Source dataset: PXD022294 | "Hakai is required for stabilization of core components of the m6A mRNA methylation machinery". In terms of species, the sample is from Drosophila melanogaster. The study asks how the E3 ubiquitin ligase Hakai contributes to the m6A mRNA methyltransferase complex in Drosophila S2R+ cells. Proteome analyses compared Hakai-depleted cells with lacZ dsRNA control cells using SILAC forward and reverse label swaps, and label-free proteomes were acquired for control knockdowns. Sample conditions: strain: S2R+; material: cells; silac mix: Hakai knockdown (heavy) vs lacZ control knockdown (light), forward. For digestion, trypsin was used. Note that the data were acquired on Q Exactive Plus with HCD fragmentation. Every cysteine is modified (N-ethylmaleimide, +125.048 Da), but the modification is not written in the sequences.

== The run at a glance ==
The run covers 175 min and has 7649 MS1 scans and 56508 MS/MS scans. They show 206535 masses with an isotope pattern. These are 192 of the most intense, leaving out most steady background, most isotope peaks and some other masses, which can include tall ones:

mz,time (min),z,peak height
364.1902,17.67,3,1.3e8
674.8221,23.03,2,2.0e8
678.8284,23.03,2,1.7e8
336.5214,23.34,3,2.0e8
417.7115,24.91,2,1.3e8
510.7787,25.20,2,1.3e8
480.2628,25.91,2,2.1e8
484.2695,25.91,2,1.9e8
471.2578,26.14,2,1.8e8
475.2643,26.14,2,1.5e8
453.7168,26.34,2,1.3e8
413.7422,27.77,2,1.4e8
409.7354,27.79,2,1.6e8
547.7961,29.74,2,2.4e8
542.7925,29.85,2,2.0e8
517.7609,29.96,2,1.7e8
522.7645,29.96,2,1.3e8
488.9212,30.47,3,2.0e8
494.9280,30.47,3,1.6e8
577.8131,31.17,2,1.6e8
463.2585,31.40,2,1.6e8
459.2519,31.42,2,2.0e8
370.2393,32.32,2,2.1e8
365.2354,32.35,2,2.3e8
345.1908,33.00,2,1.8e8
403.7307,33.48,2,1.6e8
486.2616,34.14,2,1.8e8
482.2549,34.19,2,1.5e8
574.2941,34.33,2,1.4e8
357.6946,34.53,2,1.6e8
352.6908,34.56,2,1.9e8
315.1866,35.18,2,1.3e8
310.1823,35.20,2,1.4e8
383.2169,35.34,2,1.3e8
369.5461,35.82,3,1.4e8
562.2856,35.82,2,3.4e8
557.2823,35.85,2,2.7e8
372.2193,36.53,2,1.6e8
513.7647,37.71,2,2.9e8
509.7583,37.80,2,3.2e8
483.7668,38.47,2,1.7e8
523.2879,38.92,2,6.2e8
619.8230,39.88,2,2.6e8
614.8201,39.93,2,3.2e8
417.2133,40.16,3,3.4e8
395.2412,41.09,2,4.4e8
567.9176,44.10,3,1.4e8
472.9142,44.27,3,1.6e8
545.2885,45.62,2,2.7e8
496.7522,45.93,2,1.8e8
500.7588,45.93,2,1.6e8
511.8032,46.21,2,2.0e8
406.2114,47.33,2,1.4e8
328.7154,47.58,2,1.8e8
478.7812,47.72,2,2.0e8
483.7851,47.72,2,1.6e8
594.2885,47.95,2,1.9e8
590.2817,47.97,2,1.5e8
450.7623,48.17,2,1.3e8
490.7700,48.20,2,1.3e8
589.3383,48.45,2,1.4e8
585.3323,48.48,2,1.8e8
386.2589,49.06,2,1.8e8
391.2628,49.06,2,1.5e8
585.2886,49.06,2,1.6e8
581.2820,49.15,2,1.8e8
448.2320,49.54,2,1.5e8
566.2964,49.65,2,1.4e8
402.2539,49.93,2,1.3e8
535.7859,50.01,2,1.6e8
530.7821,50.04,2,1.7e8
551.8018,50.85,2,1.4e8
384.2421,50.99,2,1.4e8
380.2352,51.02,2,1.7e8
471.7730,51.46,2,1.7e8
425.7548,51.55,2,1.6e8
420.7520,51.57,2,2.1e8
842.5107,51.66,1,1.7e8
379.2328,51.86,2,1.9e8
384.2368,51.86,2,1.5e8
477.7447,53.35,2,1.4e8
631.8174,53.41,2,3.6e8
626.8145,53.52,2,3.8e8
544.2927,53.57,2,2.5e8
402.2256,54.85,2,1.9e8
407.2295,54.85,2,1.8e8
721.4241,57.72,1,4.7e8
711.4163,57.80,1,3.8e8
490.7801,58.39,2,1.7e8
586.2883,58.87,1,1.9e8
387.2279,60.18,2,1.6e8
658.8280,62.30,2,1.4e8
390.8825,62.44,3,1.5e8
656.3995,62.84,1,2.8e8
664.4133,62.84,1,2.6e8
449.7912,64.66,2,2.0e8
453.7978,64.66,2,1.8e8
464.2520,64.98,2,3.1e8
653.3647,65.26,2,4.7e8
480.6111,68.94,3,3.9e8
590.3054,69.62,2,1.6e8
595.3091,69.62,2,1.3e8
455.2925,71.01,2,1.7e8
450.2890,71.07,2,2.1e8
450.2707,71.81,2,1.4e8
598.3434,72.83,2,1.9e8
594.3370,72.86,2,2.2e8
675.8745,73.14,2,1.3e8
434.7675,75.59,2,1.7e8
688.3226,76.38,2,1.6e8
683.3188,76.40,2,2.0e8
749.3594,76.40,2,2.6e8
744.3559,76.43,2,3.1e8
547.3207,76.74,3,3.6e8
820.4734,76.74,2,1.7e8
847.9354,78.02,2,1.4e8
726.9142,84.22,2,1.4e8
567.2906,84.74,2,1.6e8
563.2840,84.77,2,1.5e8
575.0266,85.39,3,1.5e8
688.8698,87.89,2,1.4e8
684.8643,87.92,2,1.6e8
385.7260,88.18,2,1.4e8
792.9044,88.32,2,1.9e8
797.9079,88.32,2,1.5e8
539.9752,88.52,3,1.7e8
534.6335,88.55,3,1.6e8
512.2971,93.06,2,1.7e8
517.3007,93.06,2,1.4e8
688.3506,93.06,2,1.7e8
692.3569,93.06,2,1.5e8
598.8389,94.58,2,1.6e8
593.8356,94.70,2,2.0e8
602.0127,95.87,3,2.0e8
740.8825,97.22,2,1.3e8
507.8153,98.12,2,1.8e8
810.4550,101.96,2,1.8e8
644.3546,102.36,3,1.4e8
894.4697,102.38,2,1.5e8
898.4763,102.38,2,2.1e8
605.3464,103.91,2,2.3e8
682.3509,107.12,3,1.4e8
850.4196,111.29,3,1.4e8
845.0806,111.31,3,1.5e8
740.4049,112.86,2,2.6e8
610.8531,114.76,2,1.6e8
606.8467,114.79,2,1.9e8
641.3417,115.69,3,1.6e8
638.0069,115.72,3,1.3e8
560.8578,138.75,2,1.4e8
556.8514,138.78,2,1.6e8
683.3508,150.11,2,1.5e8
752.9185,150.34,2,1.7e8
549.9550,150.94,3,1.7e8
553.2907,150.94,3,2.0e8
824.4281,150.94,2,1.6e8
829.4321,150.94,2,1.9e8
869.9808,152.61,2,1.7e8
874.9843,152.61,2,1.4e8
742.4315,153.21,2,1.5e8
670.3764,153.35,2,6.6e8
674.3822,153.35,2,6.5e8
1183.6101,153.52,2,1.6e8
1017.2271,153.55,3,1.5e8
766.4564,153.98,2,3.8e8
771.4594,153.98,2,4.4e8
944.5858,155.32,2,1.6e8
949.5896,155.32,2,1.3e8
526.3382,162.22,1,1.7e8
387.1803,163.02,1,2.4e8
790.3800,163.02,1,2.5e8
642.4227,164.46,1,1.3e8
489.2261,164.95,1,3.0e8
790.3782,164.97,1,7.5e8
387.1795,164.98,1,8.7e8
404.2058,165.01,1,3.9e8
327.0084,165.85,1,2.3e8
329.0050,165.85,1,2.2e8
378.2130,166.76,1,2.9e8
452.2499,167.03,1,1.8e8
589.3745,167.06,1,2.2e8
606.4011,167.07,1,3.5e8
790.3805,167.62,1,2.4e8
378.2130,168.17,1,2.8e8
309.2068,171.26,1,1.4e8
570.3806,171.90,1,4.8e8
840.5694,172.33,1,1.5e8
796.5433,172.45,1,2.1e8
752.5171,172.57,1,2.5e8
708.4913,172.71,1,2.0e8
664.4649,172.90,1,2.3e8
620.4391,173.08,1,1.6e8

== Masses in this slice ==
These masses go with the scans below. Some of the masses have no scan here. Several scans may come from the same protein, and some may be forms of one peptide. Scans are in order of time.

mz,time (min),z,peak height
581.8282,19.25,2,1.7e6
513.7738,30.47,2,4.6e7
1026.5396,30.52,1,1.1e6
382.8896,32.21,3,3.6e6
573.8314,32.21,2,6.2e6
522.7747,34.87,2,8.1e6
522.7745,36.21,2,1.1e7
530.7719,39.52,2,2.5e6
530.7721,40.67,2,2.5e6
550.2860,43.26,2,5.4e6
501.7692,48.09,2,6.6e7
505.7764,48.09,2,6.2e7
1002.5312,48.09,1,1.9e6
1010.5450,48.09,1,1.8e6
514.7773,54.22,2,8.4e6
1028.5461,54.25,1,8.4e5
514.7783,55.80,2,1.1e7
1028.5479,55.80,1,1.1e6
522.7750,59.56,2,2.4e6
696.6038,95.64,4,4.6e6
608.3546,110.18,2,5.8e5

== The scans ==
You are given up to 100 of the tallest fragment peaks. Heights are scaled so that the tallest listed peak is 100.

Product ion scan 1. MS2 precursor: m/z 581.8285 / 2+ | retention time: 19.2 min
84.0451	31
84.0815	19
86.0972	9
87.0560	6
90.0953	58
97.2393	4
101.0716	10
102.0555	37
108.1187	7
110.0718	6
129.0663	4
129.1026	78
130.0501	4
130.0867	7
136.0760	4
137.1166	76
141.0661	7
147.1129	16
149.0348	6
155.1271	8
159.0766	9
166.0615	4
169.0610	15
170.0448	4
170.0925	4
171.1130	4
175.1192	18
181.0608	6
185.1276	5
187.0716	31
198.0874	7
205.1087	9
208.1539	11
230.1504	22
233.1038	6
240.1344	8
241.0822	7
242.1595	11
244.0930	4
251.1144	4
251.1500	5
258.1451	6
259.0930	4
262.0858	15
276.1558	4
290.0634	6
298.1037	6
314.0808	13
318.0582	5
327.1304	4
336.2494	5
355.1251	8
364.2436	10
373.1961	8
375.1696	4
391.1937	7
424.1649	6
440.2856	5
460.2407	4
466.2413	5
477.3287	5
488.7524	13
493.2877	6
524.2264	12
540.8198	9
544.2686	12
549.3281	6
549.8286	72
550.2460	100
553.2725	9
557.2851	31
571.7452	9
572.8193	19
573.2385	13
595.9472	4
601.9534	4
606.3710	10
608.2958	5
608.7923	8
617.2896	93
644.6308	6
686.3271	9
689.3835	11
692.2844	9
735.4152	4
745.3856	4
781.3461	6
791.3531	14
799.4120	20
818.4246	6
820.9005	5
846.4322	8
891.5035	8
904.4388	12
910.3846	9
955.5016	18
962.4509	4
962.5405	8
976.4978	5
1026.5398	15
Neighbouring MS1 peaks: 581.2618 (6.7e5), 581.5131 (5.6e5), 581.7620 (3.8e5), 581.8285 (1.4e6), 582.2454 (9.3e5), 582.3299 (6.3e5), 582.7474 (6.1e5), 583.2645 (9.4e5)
Peak identities: 155.13: y1, 242.16: y2, 557.29: y5, 686.33: y6, 799.41: y7, 955.50: y9, 1026.54: y10, 208.15: b2, 364.24: b4, 477.33: b5, 606.37: b6, 137.12: y1-H2O, 493.29: y5-CH4SO, 735.42: y7-CH4SO, 891.50: y9-CH4SO, 962.54: y10-CH4SO, 336.25: a4, 549.83: precursor-CH4SO^2+, 572.82: precursor-H2O^2+, 84.05: immonium E-H2O, 86.10: immonium L/I, 102.06: immonium E
Plausible peptides:
  K(+8.01)AGVLEPAM(+15.99)SK(+8.01) [90%]

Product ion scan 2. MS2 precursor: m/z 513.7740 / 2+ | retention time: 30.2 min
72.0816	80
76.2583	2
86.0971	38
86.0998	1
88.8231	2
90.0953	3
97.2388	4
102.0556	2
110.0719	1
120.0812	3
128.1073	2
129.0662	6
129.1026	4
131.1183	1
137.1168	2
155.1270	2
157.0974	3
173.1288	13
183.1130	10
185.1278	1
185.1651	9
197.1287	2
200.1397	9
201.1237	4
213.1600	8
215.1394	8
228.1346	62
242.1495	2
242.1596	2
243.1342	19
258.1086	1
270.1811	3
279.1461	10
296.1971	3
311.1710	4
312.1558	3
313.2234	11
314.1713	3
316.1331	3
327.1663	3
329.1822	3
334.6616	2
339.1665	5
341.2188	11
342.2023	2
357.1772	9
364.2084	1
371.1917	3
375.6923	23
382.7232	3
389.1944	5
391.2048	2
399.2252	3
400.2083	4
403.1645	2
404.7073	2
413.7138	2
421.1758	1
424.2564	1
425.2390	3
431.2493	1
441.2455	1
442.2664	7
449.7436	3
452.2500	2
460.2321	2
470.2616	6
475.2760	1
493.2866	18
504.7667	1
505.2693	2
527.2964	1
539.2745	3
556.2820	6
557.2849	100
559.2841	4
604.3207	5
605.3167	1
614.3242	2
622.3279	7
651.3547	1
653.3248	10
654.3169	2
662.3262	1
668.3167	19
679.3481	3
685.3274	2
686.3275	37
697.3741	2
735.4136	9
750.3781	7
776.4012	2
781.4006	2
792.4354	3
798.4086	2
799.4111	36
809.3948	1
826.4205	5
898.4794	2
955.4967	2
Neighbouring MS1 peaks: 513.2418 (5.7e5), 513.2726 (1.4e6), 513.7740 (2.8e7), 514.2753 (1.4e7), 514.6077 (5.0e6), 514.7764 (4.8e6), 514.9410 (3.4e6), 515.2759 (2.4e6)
Relative to scan 1, the neutral mass is about 136.11 Da lighter. Recurring here: scan 1's y1, y2, y5, y6, y7 and y9. Moved by the same mass: scan 1's b4 to 228.13 (b3 here), b5 to 341.22 (b4 here), b6 to 470.26 (b5 here).
Peak identities: 155.13: y1, 242.16: y2, 389.19: y3, 460.23: y4, 557.28: y5, 279.15: y5^2+, 686.33: y6, 799.41: y7, 400.21: y7^2+, 898.48: y8, 449.74: y8^2+, 955.50: y9, 129.07: b2, 228.13: b3, 341.22: b4, 470.26: b5, 137.12: y1-H2O, 493.29: y5-CH4SO, 539.27: y5-H2O, 622.33: y6-CH4SO, 668.32: y6-H2O, 334.66: y6-H2O^2+, 735.41: y7-CH4SO, 781.40: y7-H2O, 391.20: y7-H2O^2+, 452.25: b5-H2O, 200.14: a3, 313.22: a4, 442.27: a5, 504.77: precursor-H2O^2+, 129.10: internal GV-CO, 157.10: internal GV, 185.17: internal VL-CO, 213.16: internal VL, 215.14: internal LE-CO, 243.13: internal LE, 270.18: internal GVL, 316.13: internal PAM(+15.99), 342.20: internal VLE, 399.23: internal GVLE, 403.16: internal PAM(+15.99)S, 72.08: immonium V, 86.10: immonium L/I, 102.06: immonium E
Plausible peptides:
  AGVLEPAM(+15.99)SK(+8.01) [99%]

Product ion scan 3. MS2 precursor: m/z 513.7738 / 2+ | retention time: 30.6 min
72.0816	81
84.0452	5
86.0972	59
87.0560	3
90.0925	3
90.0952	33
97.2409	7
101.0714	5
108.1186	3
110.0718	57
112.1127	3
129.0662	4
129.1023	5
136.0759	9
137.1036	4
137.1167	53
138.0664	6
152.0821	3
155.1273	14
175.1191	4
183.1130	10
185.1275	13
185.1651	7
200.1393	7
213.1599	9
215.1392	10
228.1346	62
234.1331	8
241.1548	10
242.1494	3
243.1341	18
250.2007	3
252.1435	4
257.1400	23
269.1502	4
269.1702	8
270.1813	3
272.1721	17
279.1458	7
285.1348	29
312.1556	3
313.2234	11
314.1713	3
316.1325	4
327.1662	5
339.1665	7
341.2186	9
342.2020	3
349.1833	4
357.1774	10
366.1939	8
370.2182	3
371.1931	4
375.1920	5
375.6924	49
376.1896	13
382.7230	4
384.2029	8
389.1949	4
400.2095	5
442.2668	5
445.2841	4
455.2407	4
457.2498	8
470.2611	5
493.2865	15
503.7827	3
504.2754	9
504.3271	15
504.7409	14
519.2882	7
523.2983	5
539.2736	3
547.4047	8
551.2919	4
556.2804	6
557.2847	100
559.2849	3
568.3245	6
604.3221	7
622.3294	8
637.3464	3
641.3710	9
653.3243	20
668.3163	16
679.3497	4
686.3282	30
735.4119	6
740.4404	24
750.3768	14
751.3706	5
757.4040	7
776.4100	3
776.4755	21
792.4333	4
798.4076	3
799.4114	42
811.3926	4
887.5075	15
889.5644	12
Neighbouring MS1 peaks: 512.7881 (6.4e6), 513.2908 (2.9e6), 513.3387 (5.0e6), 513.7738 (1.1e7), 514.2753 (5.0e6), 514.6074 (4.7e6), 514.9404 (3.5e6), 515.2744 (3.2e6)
Same precursor as scan 2 and at about the same time. The peaks in common include scan 2's b5, y1, y3, y5, y5^2+, y6, y7 and y7^2+.
Peak identities: 155.13: y1, 389.19: y3, 557.28: y5, 279.15: y5^2+, 686.33: y6, 799.41: y7, 400.21: y7^2+, 129.07: b2, 228.13: b3, 341.22: b4, 470.26: b5, 137.12: y1-H2O, 493.29: y5-CH4SO, 539.27: y5-H2O, 622.33: y6-CH4SO, 668.32: y6-H2O, 735.41: y7-CH4SO, 101.07: a2, 200.14: a3, 313.22: a4, 442.27: a5, 270.18: internal GVL, 316.13: internal PAM(+15.99), 342.20: internal VLE, 72.08: immonium V, 84.05: immonium E-H2O, 86.10: immonium L/I
Plausible peptides:
  AGVLEPAM(+15.99)SK(+8.01) [99%]

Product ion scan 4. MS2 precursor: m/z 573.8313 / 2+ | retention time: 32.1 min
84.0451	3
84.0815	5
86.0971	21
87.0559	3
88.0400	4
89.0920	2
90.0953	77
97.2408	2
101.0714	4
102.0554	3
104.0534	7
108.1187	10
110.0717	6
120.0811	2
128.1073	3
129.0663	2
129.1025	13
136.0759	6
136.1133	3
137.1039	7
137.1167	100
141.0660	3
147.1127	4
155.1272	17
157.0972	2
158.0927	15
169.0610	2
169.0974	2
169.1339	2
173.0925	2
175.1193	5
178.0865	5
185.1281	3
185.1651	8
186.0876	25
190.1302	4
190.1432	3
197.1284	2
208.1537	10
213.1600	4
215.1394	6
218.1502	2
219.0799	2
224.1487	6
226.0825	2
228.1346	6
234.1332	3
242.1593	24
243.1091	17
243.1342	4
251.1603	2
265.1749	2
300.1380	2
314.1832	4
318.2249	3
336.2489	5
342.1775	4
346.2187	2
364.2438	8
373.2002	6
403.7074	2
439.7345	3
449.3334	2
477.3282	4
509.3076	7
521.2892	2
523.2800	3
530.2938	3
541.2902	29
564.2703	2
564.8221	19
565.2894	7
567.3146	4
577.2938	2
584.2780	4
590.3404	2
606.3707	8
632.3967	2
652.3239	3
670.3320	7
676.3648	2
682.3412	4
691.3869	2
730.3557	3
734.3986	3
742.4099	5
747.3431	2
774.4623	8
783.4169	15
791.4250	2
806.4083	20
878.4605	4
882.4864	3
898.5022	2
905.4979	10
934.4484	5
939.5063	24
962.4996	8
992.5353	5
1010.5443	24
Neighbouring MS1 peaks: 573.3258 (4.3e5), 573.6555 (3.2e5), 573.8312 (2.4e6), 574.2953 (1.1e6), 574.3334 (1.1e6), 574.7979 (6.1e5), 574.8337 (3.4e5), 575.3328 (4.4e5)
Relative to scan 1, this peptide measures about 15.99 Da lighter. Shared peaks include scan 1's b2, b4, b5, b6, y1 and y2. Moved by the same mass: scan 1's y5 to 541.29, y6 to 670.33, y7 to 783.42, y9 to 939.51, y10 to 1010.54.
Peak identities: 155.13: y1, 242.16: y2, 373.20: y3, 541.29: y5, 670.33: y6, 783.42: y7, 882.49: y8, 939.51: y9, 1010.54: y10, 208.15: b2, 265.17: b3, 364.24: b4, 477.33: b5, 606.37: b6, 774.46: b8, 905.50: b9, 992.54: b10, 137.12: y1-H2O, 224.15: y2-H2O, 523.28: y5-H2O, 652.32: y6-H2O, 190.14: b2-H2O, 336.25: a4, 449.33: a5, 564.82: precursor-H2O^2+, 228.13: internal AGV, 300.14: internal PAM, 84.05: immonium E-H2O, 86.10: immonium L/I, 102.06: immonium E, 104.05: immonium M
Plausible peptides:
  K(+8.01)AGVLEPAMSK(+8.01) [99%]

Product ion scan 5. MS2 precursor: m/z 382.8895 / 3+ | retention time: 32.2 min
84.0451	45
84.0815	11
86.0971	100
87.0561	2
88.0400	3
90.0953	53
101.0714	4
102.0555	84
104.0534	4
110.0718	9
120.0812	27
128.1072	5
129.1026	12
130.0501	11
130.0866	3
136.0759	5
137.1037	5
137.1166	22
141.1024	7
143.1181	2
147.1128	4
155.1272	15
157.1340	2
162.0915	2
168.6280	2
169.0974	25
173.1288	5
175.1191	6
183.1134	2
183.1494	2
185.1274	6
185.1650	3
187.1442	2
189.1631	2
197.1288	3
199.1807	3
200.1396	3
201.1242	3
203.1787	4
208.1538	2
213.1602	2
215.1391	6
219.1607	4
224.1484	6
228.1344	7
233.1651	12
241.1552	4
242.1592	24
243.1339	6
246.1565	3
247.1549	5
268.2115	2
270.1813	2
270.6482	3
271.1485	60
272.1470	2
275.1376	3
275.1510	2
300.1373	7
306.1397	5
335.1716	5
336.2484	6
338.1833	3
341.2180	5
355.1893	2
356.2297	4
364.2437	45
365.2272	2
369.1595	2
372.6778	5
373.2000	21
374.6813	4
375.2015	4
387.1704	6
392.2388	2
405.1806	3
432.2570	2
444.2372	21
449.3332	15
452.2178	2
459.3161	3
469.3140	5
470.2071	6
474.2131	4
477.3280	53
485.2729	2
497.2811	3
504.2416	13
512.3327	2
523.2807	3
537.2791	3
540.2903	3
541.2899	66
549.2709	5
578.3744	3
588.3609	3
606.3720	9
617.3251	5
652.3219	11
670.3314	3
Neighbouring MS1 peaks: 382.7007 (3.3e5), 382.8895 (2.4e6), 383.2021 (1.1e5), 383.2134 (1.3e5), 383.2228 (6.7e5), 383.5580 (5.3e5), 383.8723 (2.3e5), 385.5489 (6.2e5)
The same neutral mass as scan 4, at another charge and at about the same time. The peaks in common include scan 4's b4, b5, b6, y1, y2, y3, y5 and y6.
Peak identities: 155.13: y1, 242.16: y2, 373.20: y3, 444.24: y4, 541.29: y5, 271.15: y5^2+, 670.33: y6, 208.15: b2, 364.24: b4, 477.33: b5, 606.37: b6, 137.12: y1-H2O, 224.15: y2-H2O, 355.19: y3-H2O, 523.28: y5-H2O, 652.32: y6-H2O, 459.32: b5-H2O, 588.36: b6-H2O, 336.25: a4, 449.33: a5, 578.37: a6, 141.10: internal PA-CO, 169.10: internal PA, 185.17: internal VL-CO, 213.16: internal VL, 215.14: internal LE-CO, 228.13: internal AGV, 243.13: internal LE, 270.18: internal GVL, 300.14: internal PAM, 341.22: internal AGVL, 387.17: internal PAMS, 84.05: immonium E-H2O, 86.10: immonium L/I, 102.06: immonium E, 104.05: immonium M
Plausible peptides:
  K(+8.01)AGVLEPAMSK(+8.01) [99%]

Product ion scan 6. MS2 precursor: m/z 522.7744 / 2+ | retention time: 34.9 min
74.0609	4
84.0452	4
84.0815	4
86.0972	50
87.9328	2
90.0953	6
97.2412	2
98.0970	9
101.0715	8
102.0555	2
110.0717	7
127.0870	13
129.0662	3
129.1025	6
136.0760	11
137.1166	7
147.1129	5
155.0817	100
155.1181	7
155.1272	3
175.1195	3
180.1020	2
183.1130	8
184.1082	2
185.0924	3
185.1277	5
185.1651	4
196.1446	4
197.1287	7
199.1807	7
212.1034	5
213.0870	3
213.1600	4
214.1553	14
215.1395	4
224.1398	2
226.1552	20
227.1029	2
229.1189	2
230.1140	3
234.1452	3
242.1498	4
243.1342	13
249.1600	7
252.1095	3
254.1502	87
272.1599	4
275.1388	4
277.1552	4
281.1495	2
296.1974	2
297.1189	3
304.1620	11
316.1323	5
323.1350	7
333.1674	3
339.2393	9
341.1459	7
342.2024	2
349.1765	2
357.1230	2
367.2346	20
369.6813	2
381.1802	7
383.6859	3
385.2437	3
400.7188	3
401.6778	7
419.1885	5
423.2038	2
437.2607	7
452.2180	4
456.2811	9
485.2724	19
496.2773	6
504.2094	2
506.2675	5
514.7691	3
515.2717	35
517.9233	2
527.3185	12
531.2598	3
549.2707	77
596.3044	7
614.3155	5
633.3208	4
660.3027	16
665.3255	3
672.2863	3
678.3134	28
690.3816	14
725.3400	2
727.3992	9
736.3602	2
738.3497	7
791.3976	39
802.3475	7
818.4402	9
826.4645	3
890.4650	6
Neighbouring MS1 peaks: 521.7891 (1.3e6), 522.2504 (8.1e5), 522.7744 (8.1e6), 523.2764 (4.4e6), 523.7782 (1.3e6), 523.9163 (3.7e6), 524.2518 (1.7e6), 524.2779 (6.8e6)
Peak identities: 147.11: y1, 234.15: y2, 381.18: y3, 452.22: y4, 549.27: y5, 275.14: y5^2+, 678.31: y6, 791.40: y7, 890.47: y8, 155.08: b2, 254.15: b3, 367.23: b4, 496.28: b5, 129.10: y1-H2O, 485.27: y5-CH4SO, 531.26: y5-H2O, 614.32: y6-CH4SO, 660.30: y6-H2O, 727.40: y7-CH4SO, 826.46: y8-CH4SO, 127.09: a2, 226.16: a3, 339.24: a4, 185.17: internal VL-CO, 213.16: internal VL, 215.14: internal LE-CO, 227.10: internal EP, 243.13: internal LE, 316.13: internal PAM(+15.99), 342.20: internal VLE, 84.05: immonium E-H2O, 84.08: immonium K-NH3, 86.10: immonium L/I, 102.06: immonium E
Plausible peptides:
  (+26.02)-AGVLEPAM(+15.99)SK [90%]

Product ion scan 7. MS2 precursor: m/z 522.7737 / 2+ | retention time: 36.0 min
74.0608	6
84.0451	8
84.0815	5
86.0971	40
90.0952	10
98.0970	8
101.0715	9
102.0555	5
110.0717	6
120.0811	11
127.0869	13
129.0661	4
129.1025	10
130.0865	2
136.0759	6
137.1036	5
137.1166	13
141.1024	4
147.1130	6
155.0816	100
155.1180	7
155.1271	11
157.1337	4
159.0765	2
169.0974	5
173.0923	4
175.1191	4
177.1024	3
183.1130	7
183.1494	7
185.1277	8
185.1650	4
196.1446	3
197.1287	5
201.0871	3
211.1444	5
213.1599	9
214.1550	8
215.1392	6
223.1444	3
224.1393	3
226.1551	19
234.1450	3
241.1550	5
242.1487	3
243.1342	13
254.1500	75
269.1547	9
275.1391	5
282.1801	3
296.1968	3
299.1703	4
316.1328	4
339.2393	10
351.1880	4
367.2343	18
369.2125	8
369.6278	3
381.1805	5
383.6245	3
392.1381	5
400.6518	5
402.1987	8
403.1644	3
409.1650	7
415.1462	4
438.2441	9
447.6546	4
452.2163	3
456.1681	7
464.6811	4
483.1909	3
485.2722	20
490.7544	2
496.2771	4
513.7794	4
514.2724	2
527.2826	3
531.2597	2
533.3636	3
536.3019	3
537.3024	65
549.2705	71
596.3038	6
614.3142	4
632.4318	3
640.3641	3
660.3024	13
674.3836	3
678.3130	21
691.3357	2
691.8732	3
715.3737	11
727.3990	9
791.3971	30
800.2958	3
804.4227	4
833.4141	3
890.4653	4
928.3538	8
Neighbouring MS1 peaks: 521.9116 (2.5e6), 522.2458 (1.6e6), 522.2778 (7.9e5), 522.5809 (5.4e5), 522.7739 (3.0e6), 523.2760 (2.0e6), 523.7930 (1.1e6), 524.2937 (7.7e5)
Same precursor as scan 6. Shared peaks include scan 6's y2, y3, y4, y5, y5^2+, y6, y7 and y8.
Peak identities: 147.11: y1, 234.15: y2, 381.18: y3, 452.22: y4, 549.27: y5, 275.14: y5^2+, 678.31: y6, 791.40: y7, 890.47: y8, 155.08: b2, 254.15: b3, 367.23: b4, 496.28: b5, 129.10: y1-H2O, 130.09: y1-NH3, 485.27: y5-CH4SO, 531.26: y5-H2O, 614.31: y6-CH4SO, 660.30: y6-H2O, 727.40: y7-CH4SO, 127.09: a2, 226.16: a3, 339.24: a4, 141.10: internal PA-CO, 169.10: internal PA, 185.17: internal VL-CO, 213.16: internal VL, 215.14: internal LE-CO, 243.13: internal LE, 316.13: internal PAM(+15.99), 403.16: internal PAM(+15.99)S, 84.05: immonium E-H2O, 84.08: immonium K-NH3, 86.10: immonium L/I, 102.06: immonium E
Plausible peptides:
  (+26.02)-AGVLEPAM(+15.99)SK [85%]

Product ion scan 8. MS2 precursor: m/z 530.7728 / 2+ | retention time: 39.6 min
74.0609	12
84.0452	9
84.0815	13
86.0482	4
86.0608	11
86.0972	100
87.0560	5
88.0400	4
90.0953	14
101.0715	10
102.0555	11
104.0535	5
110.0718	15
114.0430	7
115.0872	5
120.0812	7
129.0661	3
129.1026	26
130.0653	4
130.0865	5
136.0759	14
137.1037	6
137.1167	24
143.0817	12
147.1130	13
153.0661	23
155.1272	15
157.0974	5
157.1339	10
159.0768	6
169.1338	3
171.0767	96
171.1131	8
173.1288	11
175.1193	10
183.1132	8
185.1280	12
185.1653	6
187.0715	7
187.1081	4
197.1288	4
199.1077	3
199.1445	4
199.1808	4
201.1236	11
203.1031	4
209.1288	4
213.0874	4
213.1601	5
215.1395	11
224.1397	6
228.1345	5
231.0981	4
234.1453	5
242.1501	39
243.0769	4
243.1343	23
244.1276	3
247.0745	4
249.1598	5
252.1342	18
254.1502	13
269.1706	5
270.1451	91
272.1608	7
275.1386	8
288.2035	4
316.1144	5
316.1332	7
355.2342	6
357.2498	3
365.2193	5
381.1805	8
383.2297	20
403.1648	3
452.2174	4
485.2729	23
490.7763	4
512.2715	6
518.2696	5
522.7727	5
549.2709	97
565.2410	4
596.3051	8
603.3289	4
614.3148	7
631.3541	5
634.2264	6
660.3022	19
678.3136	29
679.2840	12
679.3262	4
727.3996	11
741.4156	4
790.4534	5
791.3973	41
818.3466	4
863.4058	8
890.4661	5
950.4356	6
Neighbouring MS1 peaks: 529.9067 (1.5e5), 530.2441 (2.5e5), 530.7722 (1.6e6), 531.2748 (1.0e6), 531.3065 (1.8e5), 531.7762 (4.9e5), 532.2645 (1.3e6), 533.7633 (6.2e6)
Relative to scan 6, the neutral mass is about 16.00 Da heavier. Shared peaks include that scan's y2, y3, y4, y5, y5^2+, y6, y7 and y8. Shifted by that mass: scan 6's b2 to 171.08, b3 to 270.15, b4 to 383.23, b5 to 512.27.
Peak identities: 147.11: y1, 234.15: y2, 381.18: y3, 452.22: y4, 549.27: y5, 275.14: y5^2+, 678.31: y6, 791.40: y7, 890.47: y8, 171.08: b2, 270.15: b3, 383.23: b4, 512.27: b5, 129.10: y1-H2O, 130.09: y1-NH3, 485.27: y5-CH4SO, 614.31: y6-CH4SO, 660.30: y6-H2O, 727.40: y7-CH4SO, 153.07: b2-H2O, 252.13: b3-H2O, 365.22: b4-H2O, 86.06: a1, 143.08: a2, 242.15: a3, 355.23: a4, 157.10: internal GV, 185.17: internal VL-CO, 213.16: internal VL, 215.14: internal LE-CO, 243.13: internal LE, 316.13: internal PAM(+15.99), 403.16: internal PAM(+15.99)S, 84.05: immonium E-H2O, 84.08: immonium K-NH3, 86.10: immonium L/I, 102.06: immonium E, 104.05: immonium M
Plausible peptides:
  (+42.01)-AGVLEPAM(+15.99)SK [80%]

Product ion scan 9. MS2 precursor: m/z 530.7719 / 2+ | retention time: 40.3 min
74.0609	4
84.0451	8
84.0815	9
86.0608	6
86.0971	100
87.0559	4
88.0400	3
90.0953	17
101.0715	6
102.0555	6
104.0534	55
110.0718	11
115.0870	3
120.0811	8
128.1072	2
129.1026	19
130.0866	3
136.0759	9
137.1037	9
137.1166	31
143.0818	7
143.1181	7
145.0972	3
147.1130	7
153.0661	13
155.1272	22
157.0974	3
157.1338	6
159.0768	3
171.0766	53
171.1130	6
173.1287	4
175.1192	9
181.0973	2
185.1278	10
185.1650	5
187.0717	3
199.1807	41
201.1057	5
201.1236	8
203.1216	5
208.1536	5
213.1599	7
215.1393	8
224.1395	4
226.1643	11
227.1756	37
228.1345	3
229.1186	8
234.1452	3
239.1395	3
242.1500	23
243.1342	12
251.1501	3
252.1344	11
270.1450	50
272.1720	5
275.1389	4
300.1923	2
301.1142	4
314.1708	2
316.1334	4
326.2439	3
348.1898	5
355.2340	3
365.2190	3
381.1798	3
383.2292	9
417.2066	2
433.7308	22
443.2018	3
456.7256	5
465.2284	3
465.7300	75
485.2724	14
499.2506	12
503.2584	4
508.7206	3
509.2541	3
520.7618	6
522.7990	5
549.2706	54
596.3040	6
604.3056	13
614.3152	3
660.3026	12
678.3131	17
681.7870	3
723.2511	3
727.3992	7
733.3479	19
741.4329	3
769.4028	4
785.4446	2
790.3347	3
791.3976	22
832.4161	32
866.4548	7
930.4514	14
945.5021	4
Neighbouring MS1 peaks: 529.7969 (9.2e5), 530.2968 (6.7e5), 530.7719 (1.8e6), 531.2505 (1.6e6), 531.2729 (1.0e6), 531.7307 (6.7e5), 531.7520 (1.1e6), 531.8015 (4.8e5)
Relative to scan 6, the neutral mass is about 15.99 Da heavier. Recurring here: scan 6's y1, y2, y3, y5, y5^2+, y6 and y7. Shifted by that mass: that scan's b2 to 171.08, b3 to 270.15, b4 to 383.23.
Peak identities: 147.11: y1, 234.15: y2, 381.18: y3, 549.27: y5, 275.14: y5^2+, 678.31: y6, 791.40: y7, 171.08: b2, 270.15: b3, 383.23: b4, 129.10: y1-H2O, 130.09: y1-NH3, 485.27: y5-CH4SO, 614.32: y6-CH4SO, 660.30: y6-H2O, 727.40: y7-CH4SO, 465.73: y9-NH3^2+, 153.07: b2-H2O, 252.13: b3-H2O, 365.22: b4-H2O, 86.06: a1, 143.08: a2, 242.15: a3, 355.23: a4, 157.10: internal GV, 185.17: internal VL-CO, 213.16: internal VL, 215.14: internal LE-CO, 243.13: internal LE, 316.13: internal PAM(+15.99), 84.05: immonium E-H2O, 84.08: immonium K-NH3, 86.10: immonium L/I, 102.06: immonium E, 104.05: immonium M
Plausible peptides:
  (+42.01)-AGVLEPAM(+15.99)SK [70%]

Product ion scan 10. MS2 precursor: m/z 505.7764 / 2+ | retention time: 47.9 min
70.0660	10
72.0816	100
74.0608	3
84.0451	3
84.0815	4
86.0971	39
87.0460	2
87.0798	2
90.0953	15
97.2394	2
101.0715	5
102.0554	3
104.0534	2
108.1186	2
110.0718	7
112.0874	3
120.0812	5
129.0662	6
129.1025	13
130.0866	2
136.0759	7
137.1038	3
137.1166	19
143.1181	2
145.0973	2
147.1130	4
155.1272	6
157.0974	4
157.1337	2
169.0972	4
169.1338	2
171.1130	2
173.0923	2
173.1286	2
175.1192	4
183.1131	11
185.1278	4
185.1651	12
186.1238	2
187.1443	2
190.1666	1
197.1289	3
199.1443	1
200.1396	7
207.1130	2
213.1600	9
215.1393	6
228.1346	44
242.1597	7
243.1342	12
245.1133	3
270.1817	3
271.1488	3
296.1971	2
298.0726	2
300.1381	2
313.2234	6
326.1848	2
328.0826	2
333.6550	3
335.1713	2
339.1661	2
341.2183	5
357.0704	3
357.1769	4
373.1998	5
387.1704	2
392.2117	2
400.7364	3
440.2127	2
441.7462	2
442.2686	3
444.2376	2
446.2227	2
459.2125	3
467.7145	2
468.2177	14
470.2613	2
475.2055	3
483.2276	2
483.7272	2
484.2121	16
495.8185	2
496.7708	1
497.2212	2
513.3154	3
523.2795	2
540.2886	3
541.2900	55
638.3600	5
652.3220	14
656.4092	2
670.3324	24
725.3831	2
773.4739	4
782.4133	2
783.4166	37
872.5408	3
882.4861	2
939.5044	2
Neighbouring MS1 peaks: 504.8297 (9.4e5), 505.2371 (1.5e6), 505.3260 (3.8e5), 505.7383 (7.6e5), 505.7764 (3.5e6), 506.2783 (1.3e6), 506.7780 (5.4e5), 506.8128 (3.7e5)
Relative to scan 3, the neutral mass is about 15.99 Da lighter. Shared peaks include that scan's b2, b3, b4, b5 and y1. Shifted by that mass, divided by the ion's charge: that scan's y3 to 373.20, y5 to 541.29, y5^2+ to 271.15, y6 to 670.33, y7 to 783.42.
Peak identities: 155.13: y1, 242.16: y2, 373.20: y3, 444.24: y4, 541.29: y5, 271.15: y5^2+, 670.33: y6, 783.42: y7, 392.21: y7^2+, 882.49: y8, 441.75: y8^2+, 939.50: y9, 129.07: b2, 228.13: b3, 341.22: b4, 470.26: b5, 137.12: y1-H2O, 523.28: y5-H2O, 652.32: y6-H2O, 101.07: a2, 200.14: a3, 313.22: a4, 442.27: a5, 496.77: precursor-H2O^2+, 129.10: internal GV-CO, 157.10: internal GV, 169.10: internal PA, 185.17: internal VL-CO, 213.16: internal VL, 215.14: internal LE-CO, 243.13: internal LE, 270.18: internal GVL, 300.14: internal PAM, 387.17: internal PAMS, 70.07: immonium P, 72.08: immonium V, 84.05: immonium E-H2O, 86.10: immonium L/I, 102.06: immonium E, 104.05: immonium M
Plausible peptides:
  AGVLEPAMSK(+8.01) [99%]

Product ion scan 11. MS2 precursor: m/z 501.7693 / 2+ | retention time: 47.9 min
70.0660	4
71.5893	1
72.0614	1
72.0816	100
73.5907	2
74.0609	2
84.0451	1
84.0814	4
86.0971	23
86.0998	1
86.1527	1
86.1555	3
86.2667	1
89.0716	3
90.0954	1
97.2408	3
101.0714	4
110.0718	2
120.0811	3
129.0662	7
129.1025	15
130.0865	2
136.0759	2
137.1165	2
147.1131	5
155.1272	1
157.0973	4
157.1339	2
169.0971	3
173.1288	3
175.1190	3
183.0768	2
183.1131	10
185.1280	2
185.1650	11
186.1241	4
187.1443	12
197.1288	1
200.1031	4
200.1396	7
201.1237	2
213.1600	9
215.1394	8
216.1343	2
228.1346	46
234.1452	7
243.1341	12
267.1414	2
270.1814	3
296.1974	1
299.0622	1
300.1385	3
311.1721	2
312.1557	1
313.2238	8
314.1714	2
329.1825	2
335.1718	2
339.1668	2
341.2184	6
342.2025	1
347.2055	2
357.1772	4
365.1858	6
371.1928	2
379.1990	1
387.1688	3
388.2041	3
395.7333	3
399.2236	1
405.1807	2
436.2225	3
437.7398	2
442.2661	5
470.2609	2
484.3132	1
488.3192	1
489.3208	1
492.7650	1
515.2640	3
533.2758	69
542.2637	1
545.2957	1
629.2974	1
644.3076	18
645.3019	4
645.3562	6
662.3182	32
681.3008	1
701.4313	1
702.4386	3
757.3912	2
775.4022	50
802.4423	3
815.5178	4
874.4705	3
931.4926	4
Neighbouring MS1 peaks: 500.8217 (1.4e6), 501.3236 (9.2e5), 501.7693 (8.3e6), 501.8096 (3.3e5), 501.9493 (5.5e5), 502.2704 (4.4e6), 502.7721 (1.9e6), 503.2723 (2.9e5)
Against scan 10, the neutral mass is about 8.01 Da lighter. Shared peaks include that scan's b2, b3, b4 and b5. Moved by the same mass: scan 10's y1 to 147.11, y2 to 234.15, y3 to 365.19, y4 to 436.22, y5 to 533.28.
Peak identities: 147.11: y1, 234.15: y2, 365.19: y3, 436.22: y4, 533.28: y5, 267.14: y5^2+, 662.32: y6, 775.40: y7, 388.20: y7^2+, 874.47: y8, 437.74: y8^2+, 931.49: y9, 129.07: b2, 228.13: b3, 341.22: b4, 470.26: b5, 129.10: y1-H2O, 130.09: y1-NH3, 216.13: y2-H2O, 515.26: y5-H2O, 644.31: y6-H2O, 757.39: y7-H2O, 379.20: y7-H2O^2+, 101.07: a2, 200.14: a3, 313.22: a4, 442.27: a5, 492.77: precursor-H2O^2+, 157.10: internal GV, 169.10: internal PA, 185.17: internal VL-CO, 213.16: internal VL, 215.14: internal LE-CO, 243.13: internal LE, 270.18: internal GVL, 300.14: internal PAM, 342.20: internal VLE, 387.17: internal PAMS, 399.22: internal GVLE, 70.07: immonium P, 72.08: immonium V, 84.05: immonium E-H2O, 84.08: immonium K-NH3, 86.10: immonium L/I
Plausible peptides:
  AGVLEPAMSK [99%]

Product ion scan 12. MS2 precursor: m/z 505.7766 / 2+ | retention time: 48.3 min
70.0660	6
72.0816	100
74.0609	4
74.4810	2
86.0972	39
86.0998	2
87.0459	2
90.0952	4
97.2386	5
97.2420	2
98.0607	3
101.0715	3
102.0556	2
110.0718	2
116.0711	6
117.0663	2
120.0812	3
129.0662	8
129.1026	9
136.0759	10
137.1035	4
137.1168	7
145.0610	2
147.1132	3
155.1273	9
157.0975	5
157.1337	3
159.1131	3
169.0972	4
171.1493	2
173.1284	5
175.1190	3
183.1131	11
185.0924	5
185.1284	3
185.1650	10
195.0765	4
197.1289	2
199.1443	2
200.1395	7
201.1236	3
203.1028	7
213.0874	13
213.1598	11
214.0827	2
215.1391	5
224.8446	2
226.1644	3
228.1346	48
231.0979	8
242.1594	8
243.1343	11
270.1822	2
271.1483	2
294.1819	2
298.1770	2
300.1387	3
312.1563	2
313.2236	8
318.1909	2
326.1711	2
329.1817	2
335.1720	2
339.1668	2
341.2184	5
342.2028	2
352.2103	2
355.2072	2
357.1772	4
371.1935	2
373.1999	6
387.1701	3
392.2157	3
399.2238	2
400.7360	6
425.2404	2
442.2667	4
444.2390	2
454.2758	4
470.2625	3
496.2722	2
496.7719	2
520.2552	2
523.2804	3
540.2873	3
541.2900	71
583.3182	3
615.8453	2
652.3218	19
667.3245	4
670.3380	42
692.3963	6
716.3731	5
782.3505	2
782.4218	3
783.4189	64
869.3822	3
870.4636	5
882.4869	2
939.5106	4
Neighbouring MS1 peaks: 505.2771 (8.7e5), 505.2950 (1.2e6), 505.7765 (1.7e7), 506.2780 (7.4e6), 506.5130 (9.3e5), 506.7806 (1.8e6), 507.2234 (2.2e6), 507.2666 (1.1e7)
The same precursor as scan 10 and at about the same time. The peaks in common include scan 10's y4, y5, y5^2+, y6, y7, y7^2+, y8 and y9.
Peak identities: 155.13: y1, 242.16: y2, 373.20: y3, 444.24: y4, 541.29: y5, 271.15: y5^2+, 670.34: y6, 783.42: y7, 392.22: y7^2+, 882.49: y8, 939.51: y9, 129.07: b2, 228.13: b3, 341.22: b4, 470.26: b5, 137.12: y1-H2O, 523.28: y5-H2O, 652.32: y6-H2O, 101.07: a2, 200.14: a3, 313.22: a4, 442.27: a5, 496.77: precursor-H2O^2+, 129.10: internal GV-CO, 157.10: internal GV, 169.10: internal PA, 185.17: internal VL-CO, 213.16: internal VL, 215.14: internal LE-CO, 243.13: internal LE, 270.18: internal GVL, 300.14: internal PAM, 342.20: internal VLE, 387.17: internal PAMS, 399.22: internal GVLE, 70.07: immonium P, 72.08: immonium V, 86.10: immonium L/I, 102.06: immonium E
Plausible peptides:
  AGVLEPAMSK(+8.01) [99%]

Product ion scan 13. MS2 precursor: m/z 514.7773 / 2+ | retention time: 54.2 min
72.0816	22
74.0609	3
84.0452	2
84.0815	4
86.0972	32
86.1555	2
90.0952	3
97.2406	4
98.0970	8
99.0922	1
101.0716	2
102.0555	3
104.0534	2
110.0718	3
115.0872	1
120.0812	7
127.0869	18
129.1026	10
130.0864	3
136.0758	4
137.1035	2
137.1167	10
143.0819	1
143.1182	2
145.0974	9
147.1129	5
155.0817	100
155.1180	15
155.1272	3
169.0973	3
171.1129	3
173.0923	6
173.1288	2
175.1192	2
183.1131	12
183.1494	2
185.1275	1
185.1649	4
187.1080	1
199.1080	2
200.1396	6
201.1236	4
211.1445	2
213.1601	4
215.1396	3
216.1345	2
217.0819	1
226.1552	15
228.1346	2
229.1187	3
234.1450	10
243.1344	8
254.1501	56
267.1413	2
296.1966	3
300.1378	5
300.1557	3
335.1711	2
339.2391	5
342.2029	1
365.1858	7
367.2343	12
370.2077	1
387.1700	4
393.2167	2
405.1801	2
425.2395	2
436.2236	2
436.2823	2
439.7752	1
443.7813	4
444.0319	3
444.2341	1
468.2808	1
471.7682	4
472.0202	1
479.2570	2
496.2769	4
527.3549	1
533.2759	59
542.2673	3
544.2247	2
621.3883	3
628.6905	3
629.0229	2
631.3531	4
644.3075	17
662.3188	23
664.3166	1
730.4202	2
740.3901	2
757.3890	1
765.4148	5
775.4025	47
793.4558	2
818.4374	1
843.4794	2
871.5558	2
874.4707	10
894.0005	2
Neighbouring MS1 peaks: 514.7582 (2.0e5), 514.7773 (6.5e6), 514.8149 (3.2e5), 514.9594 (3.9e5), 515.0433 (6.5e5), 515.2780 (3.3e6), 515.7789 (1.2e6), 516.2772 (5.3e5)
Against scan 7, this peptide measures about 15.99 Da lighter. Recurring here: scan 7's b2, b3, b4, b5, y1 and y2. Shifted by that mass, divided by the ion's charge: scan 7's y3 to 365.19, y4 to 436.22, y5 to 533.28, y5^2+ to 267.14, y6 to 662.32.
Peak identities: 147.11: y1, 234.15: y2, 365.19: y3, 436.22: y4, 533.28: y5, 267.14: y5^2+, 662.32: y6, 775.40: y7, 874.47: y8, 155.08: b2, 254.15: b3, 367.23: b4, 496.28: b5, 129.10: y1-H2O, 130.09: y1-NH3, 216.13: y2-H2O, 644.31: y6-H2O, 757.39: y7-H2O, 127.09: a2, 226.16: a3, 339.24: a4, 468.28: a5, 169.10: internal PA, 185.16: internal VL-CO, 213.16: internal VL, 215.14: internal LE-CO, 243.13: internal LE, 300.14: internal PAM, 342.20: internal VLE, 387.17: internal PAMS, 72.08: immonium V, 84.05: immonium E-H2O, 84.08: immonium K-NH3, 86.10: immonium L/I, 102.06: immonium E, 104.05: immonium M
Plausible peptides:
  (+26.02)-AGVLEPAMSK [85%]

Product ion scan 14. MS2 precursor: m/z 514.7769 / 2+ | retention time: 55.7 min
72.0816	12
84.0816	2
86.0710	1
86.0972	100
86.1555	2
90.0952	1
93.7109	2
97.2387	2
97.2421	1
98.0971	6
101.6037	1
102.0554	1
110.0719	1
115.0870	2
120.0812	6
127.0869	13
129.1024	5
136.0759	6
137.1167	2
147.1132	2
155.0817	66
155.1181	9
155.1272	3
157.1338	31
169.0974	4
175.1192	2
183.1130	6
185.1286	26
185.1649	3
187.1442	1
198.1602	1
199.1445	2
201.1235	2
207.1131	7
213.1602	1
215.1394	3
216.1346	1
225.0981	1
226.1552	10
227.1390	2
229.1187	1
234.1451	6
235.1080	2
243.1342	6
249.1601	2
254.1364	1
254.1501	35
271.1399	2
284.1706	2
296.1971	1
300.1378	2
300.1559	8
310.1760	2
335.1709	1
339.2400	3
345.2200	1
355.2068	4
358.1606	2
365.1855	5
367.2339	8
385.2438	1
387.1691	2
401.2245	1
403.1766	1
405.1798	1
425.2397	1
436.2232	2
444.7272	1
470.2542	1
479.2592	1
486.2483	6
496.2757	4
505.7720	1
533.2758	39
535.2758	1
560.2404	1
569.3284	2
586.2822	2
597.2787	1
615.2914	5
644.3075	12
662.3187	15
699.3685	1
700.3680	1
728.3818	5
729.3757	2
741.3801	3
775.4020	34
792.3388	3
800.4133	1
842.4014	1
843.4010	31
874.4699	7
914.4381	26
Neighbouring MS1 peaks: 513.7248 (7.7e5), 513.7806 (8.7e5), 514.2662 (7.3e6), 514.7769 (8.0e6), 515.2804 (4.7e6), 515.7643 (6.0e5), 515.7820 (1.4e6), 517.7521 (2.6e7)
Same precursor as scan 13, but 2 min later. Shared peaks include that scan's y1, y2, y3, y4, y5, y6, y7 and y8.
Peak identities: 147.11: y1, 234.15: y2, 365.19: y3, 436.22: y4, 533.28: y5, 662.32: y6, 775.40: y7, 874.47: y8, 155.08: b2, 254.15: b3, 367.23: b4, 496.28: b5, 129.10: y1-H2O, 216.13: y2-H2O, 644.31: y6-H2O, 127.09: a2, 226.16: a3, 339.24: a4, 505.77: precursor-H2O^2+, 169.10: internal PA, 185.16: internal VL-CO, 213.16: internal VL, 215.14: internal LE-CO, 243.13: internal LE, 300.14: internal PAM, 387.17: internal PAMS, 72.08: immonium V, 84.08: immonium K-NH3, 86.10: immonium L/I, 102.06: immonium E
Plausible peptides:
  (+26.02)-AGVLEPAMSK [85%]

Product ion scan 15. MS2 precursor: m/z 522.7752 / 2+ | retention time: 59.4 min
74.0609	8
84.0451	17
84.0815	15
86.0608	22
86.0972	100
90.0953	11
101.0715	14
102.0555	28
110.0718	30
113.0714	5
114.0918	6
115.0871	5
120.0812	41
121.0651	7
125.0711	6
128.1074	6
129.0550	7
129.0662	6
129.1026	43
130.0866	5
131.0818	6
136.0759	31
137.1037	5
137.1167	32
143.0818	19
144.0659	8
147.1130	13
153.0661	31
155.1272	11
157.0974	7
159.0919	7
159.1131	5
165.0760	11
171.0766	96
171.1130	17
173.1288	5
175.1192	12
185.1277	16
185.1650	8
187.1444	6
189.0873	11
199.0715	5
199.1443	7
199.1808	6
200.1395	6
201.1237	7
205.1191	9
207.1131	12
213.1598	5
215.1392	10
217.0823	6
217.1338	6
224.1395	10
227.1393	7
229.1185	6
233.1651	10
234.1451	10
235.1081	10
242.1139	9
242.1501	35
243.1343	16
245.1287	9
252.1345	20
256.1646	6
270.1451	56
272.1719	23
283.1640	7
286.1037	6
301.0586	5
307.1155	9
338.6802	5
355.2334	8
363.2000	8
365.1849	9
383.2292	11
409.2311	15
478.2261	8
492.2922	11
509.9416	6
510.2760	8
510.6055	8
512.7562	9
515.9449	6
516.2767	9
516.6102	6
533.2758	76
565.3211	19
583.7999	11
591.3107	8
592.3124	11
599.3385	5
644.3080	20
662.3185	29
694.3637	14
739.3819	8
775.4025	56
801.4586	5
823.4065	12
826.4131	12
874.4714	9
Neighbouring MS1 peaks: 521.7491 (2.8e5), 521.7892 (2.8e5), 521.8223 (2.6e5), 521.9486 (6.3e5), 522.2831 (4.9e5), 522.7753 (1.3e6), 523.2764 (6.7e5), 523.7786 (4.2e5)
Relative to scan 11, this peptide measures about 42.01 Da heavier. Shared peaks include that scan's y1, y2, y3, y5, y6, y7 and y8. Moved by the same mass: scan 11's b2 to 171.08, b3 to 270.15, b4 to 383.23.
Peak identities: 147.11: y1, 234.15: y2, 365.18: y3, 533.28: y5, 662.32: y6, 775.40: y7, 874.47: y8, 171.08: b2, 270.15: b3, 383.23: b4, 129.10: y1-H2O, 130.09: y1-NH3, 644.31: y6-H2O, 153.07: b2-H2O, 252.13: b3-H2O, 591.31: b6-H2O, 86.06: a1, 143.08: a2, 242.15: a3, 355.23: a4, 157.10: internal GV, 185.17: internal VL-CO, 213.16: internal VL, 215.14: internal LE-CO, 243.13: internal LE, 84.05: immonium E-H2O, 84.08: immonium K-NH3, 86.10: immonium L/I, 102.06: immonium E
Plausible peptides:
  (+42.01)-AGVLEPAMSK [80%]

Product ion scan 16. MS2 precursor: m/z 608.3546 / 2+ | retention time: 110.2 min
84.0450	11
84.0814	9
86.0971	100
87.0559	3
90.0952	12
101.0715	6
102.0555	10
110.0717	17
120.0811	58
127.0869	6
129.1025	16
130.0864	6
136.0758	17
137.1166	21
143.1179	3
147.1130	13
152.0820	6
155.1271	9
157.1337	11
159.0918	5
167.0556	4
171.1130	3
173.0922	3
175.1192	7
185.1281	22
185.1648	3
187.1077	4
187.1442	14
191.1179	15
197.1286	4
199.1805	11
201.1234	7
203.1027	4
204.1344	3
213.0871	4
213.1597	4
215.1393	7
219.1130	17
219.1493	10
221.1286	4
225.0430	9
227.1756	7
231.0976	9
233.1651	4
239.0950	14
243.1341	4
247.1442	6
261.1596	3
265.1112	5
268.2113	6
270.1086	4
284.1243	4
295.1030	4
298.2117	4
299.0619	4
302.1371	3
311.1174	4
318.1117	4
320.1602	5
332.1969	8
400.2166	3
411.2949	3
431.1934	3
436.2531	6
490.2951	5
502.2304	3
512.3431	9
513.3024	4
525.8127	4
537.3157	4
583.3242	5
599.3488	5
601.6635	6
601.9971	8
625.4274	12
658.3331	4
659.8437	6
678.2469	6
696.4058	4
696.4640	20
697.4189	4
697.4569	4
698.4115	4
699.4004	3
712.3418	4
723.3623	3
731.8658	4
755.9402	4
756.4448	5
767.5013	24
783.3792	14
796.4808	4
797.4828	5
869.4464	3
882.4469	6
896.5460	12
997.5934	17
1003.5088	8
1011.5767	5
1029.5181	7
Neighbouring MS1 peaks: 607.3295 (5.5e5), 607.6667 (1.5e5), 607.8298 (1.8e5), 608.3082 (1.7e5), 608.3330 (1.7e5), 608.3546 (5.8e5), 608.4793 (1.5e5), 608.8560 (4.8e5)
Peak identities: 185.13: y1, 298.21: y2, 411.29: y3, 512.34: y4, 625.43: y5, 696.46: y6, 767.50: y7, 896.55: y8, 997.59: y9, 219.11: b2, 320.16: b3, 490.30: y9-H2O^2+, 525.81: y10-H2O^2+, 431.19: b4-H2O, 502.23: b5-H2O, 191.12: a2, 599.35: precursor-H2O^2+, 284.12: internal ATE-H2O, 302.14: internal ATE, 84.05: immonium E-H2O, 86.10: immonium L/I, 102.06: immonium E, 120.08: immonium F
Plausible peptides:
  FATEAAITILR(+10.01) [99%]

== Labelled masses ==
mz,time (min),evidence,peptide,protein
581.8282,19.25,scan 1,K(+8.01)AGVLEPAM(+15.99)SK(+8.01),CCT1
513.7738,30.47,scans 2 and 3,AGVLEPAM(+15.99)SK(+8.01),CCT1
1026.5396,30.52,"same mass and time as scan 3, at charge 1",AGVLEPAM(+15.99)SK(+8.01),CCT1
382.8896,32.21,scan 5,K(+8.01)AGVLEPAMSK(+8.01),CCT1
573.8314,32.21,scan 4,K(+8.01)AGVLEPAMSK(+8.01),CCT1
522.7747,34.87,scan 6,(+26.02)-AGVLEPAM(+15.99)SK,CCT1
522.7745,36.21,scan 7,(+26.02)-AGVLEPAM(+15.99)SK,CCT1
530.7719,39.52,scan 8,(+42.01)-AGVLEPAM(+15.99)SK (uncertain),"CCT1, if the peptide is right"
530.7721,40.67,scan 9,(+42.01)-AGVLEPAM(+15.99)SK (uncertain),"CCT1, if the peptide is right"
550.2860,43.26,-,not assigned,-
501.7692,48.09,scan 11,AGVLEPAMSK,CCT1
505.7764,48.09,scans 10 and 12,AGVLEPAMSK(+8.01),CCT1
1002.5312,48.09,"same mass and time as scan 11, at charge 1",AGVLEPAMSK,CCT1
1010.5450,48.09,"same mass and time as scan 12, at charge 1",AGVLEPAMSK(+8.01),CCT1
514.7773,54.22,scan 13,(+26.02)-AGVLEPAMSK,CCT1
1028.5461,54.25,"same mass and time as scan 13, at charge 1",(+26.02)-AGVLEPAMSK,CCT1
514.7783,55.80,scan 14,(+26.02)-AGVLEPAMSK,CCT1
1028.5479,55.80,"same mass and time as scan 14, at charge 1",(+26.02)-AGVLEPAMSK,CCT1
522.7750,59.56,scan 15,(+42.01)-AGVLEPAMSK (uncertain),"CCT1, if the peptide is right"
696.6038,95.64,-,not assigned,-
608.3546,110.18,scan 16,FATEAAITILR(+10.01),CCT1

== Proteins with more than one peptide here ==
- Scans 1, 2, 3, 4, 5, 6, 7, 10, 11, 12, 13, 14 and 16: 3 peptides of T-complex protein 1 subunit alpha (CCT1, P12613). These scans cover residues 503-513 and 519-529 of its 557 residues. Scans 8, 9 and 15 may belong here too.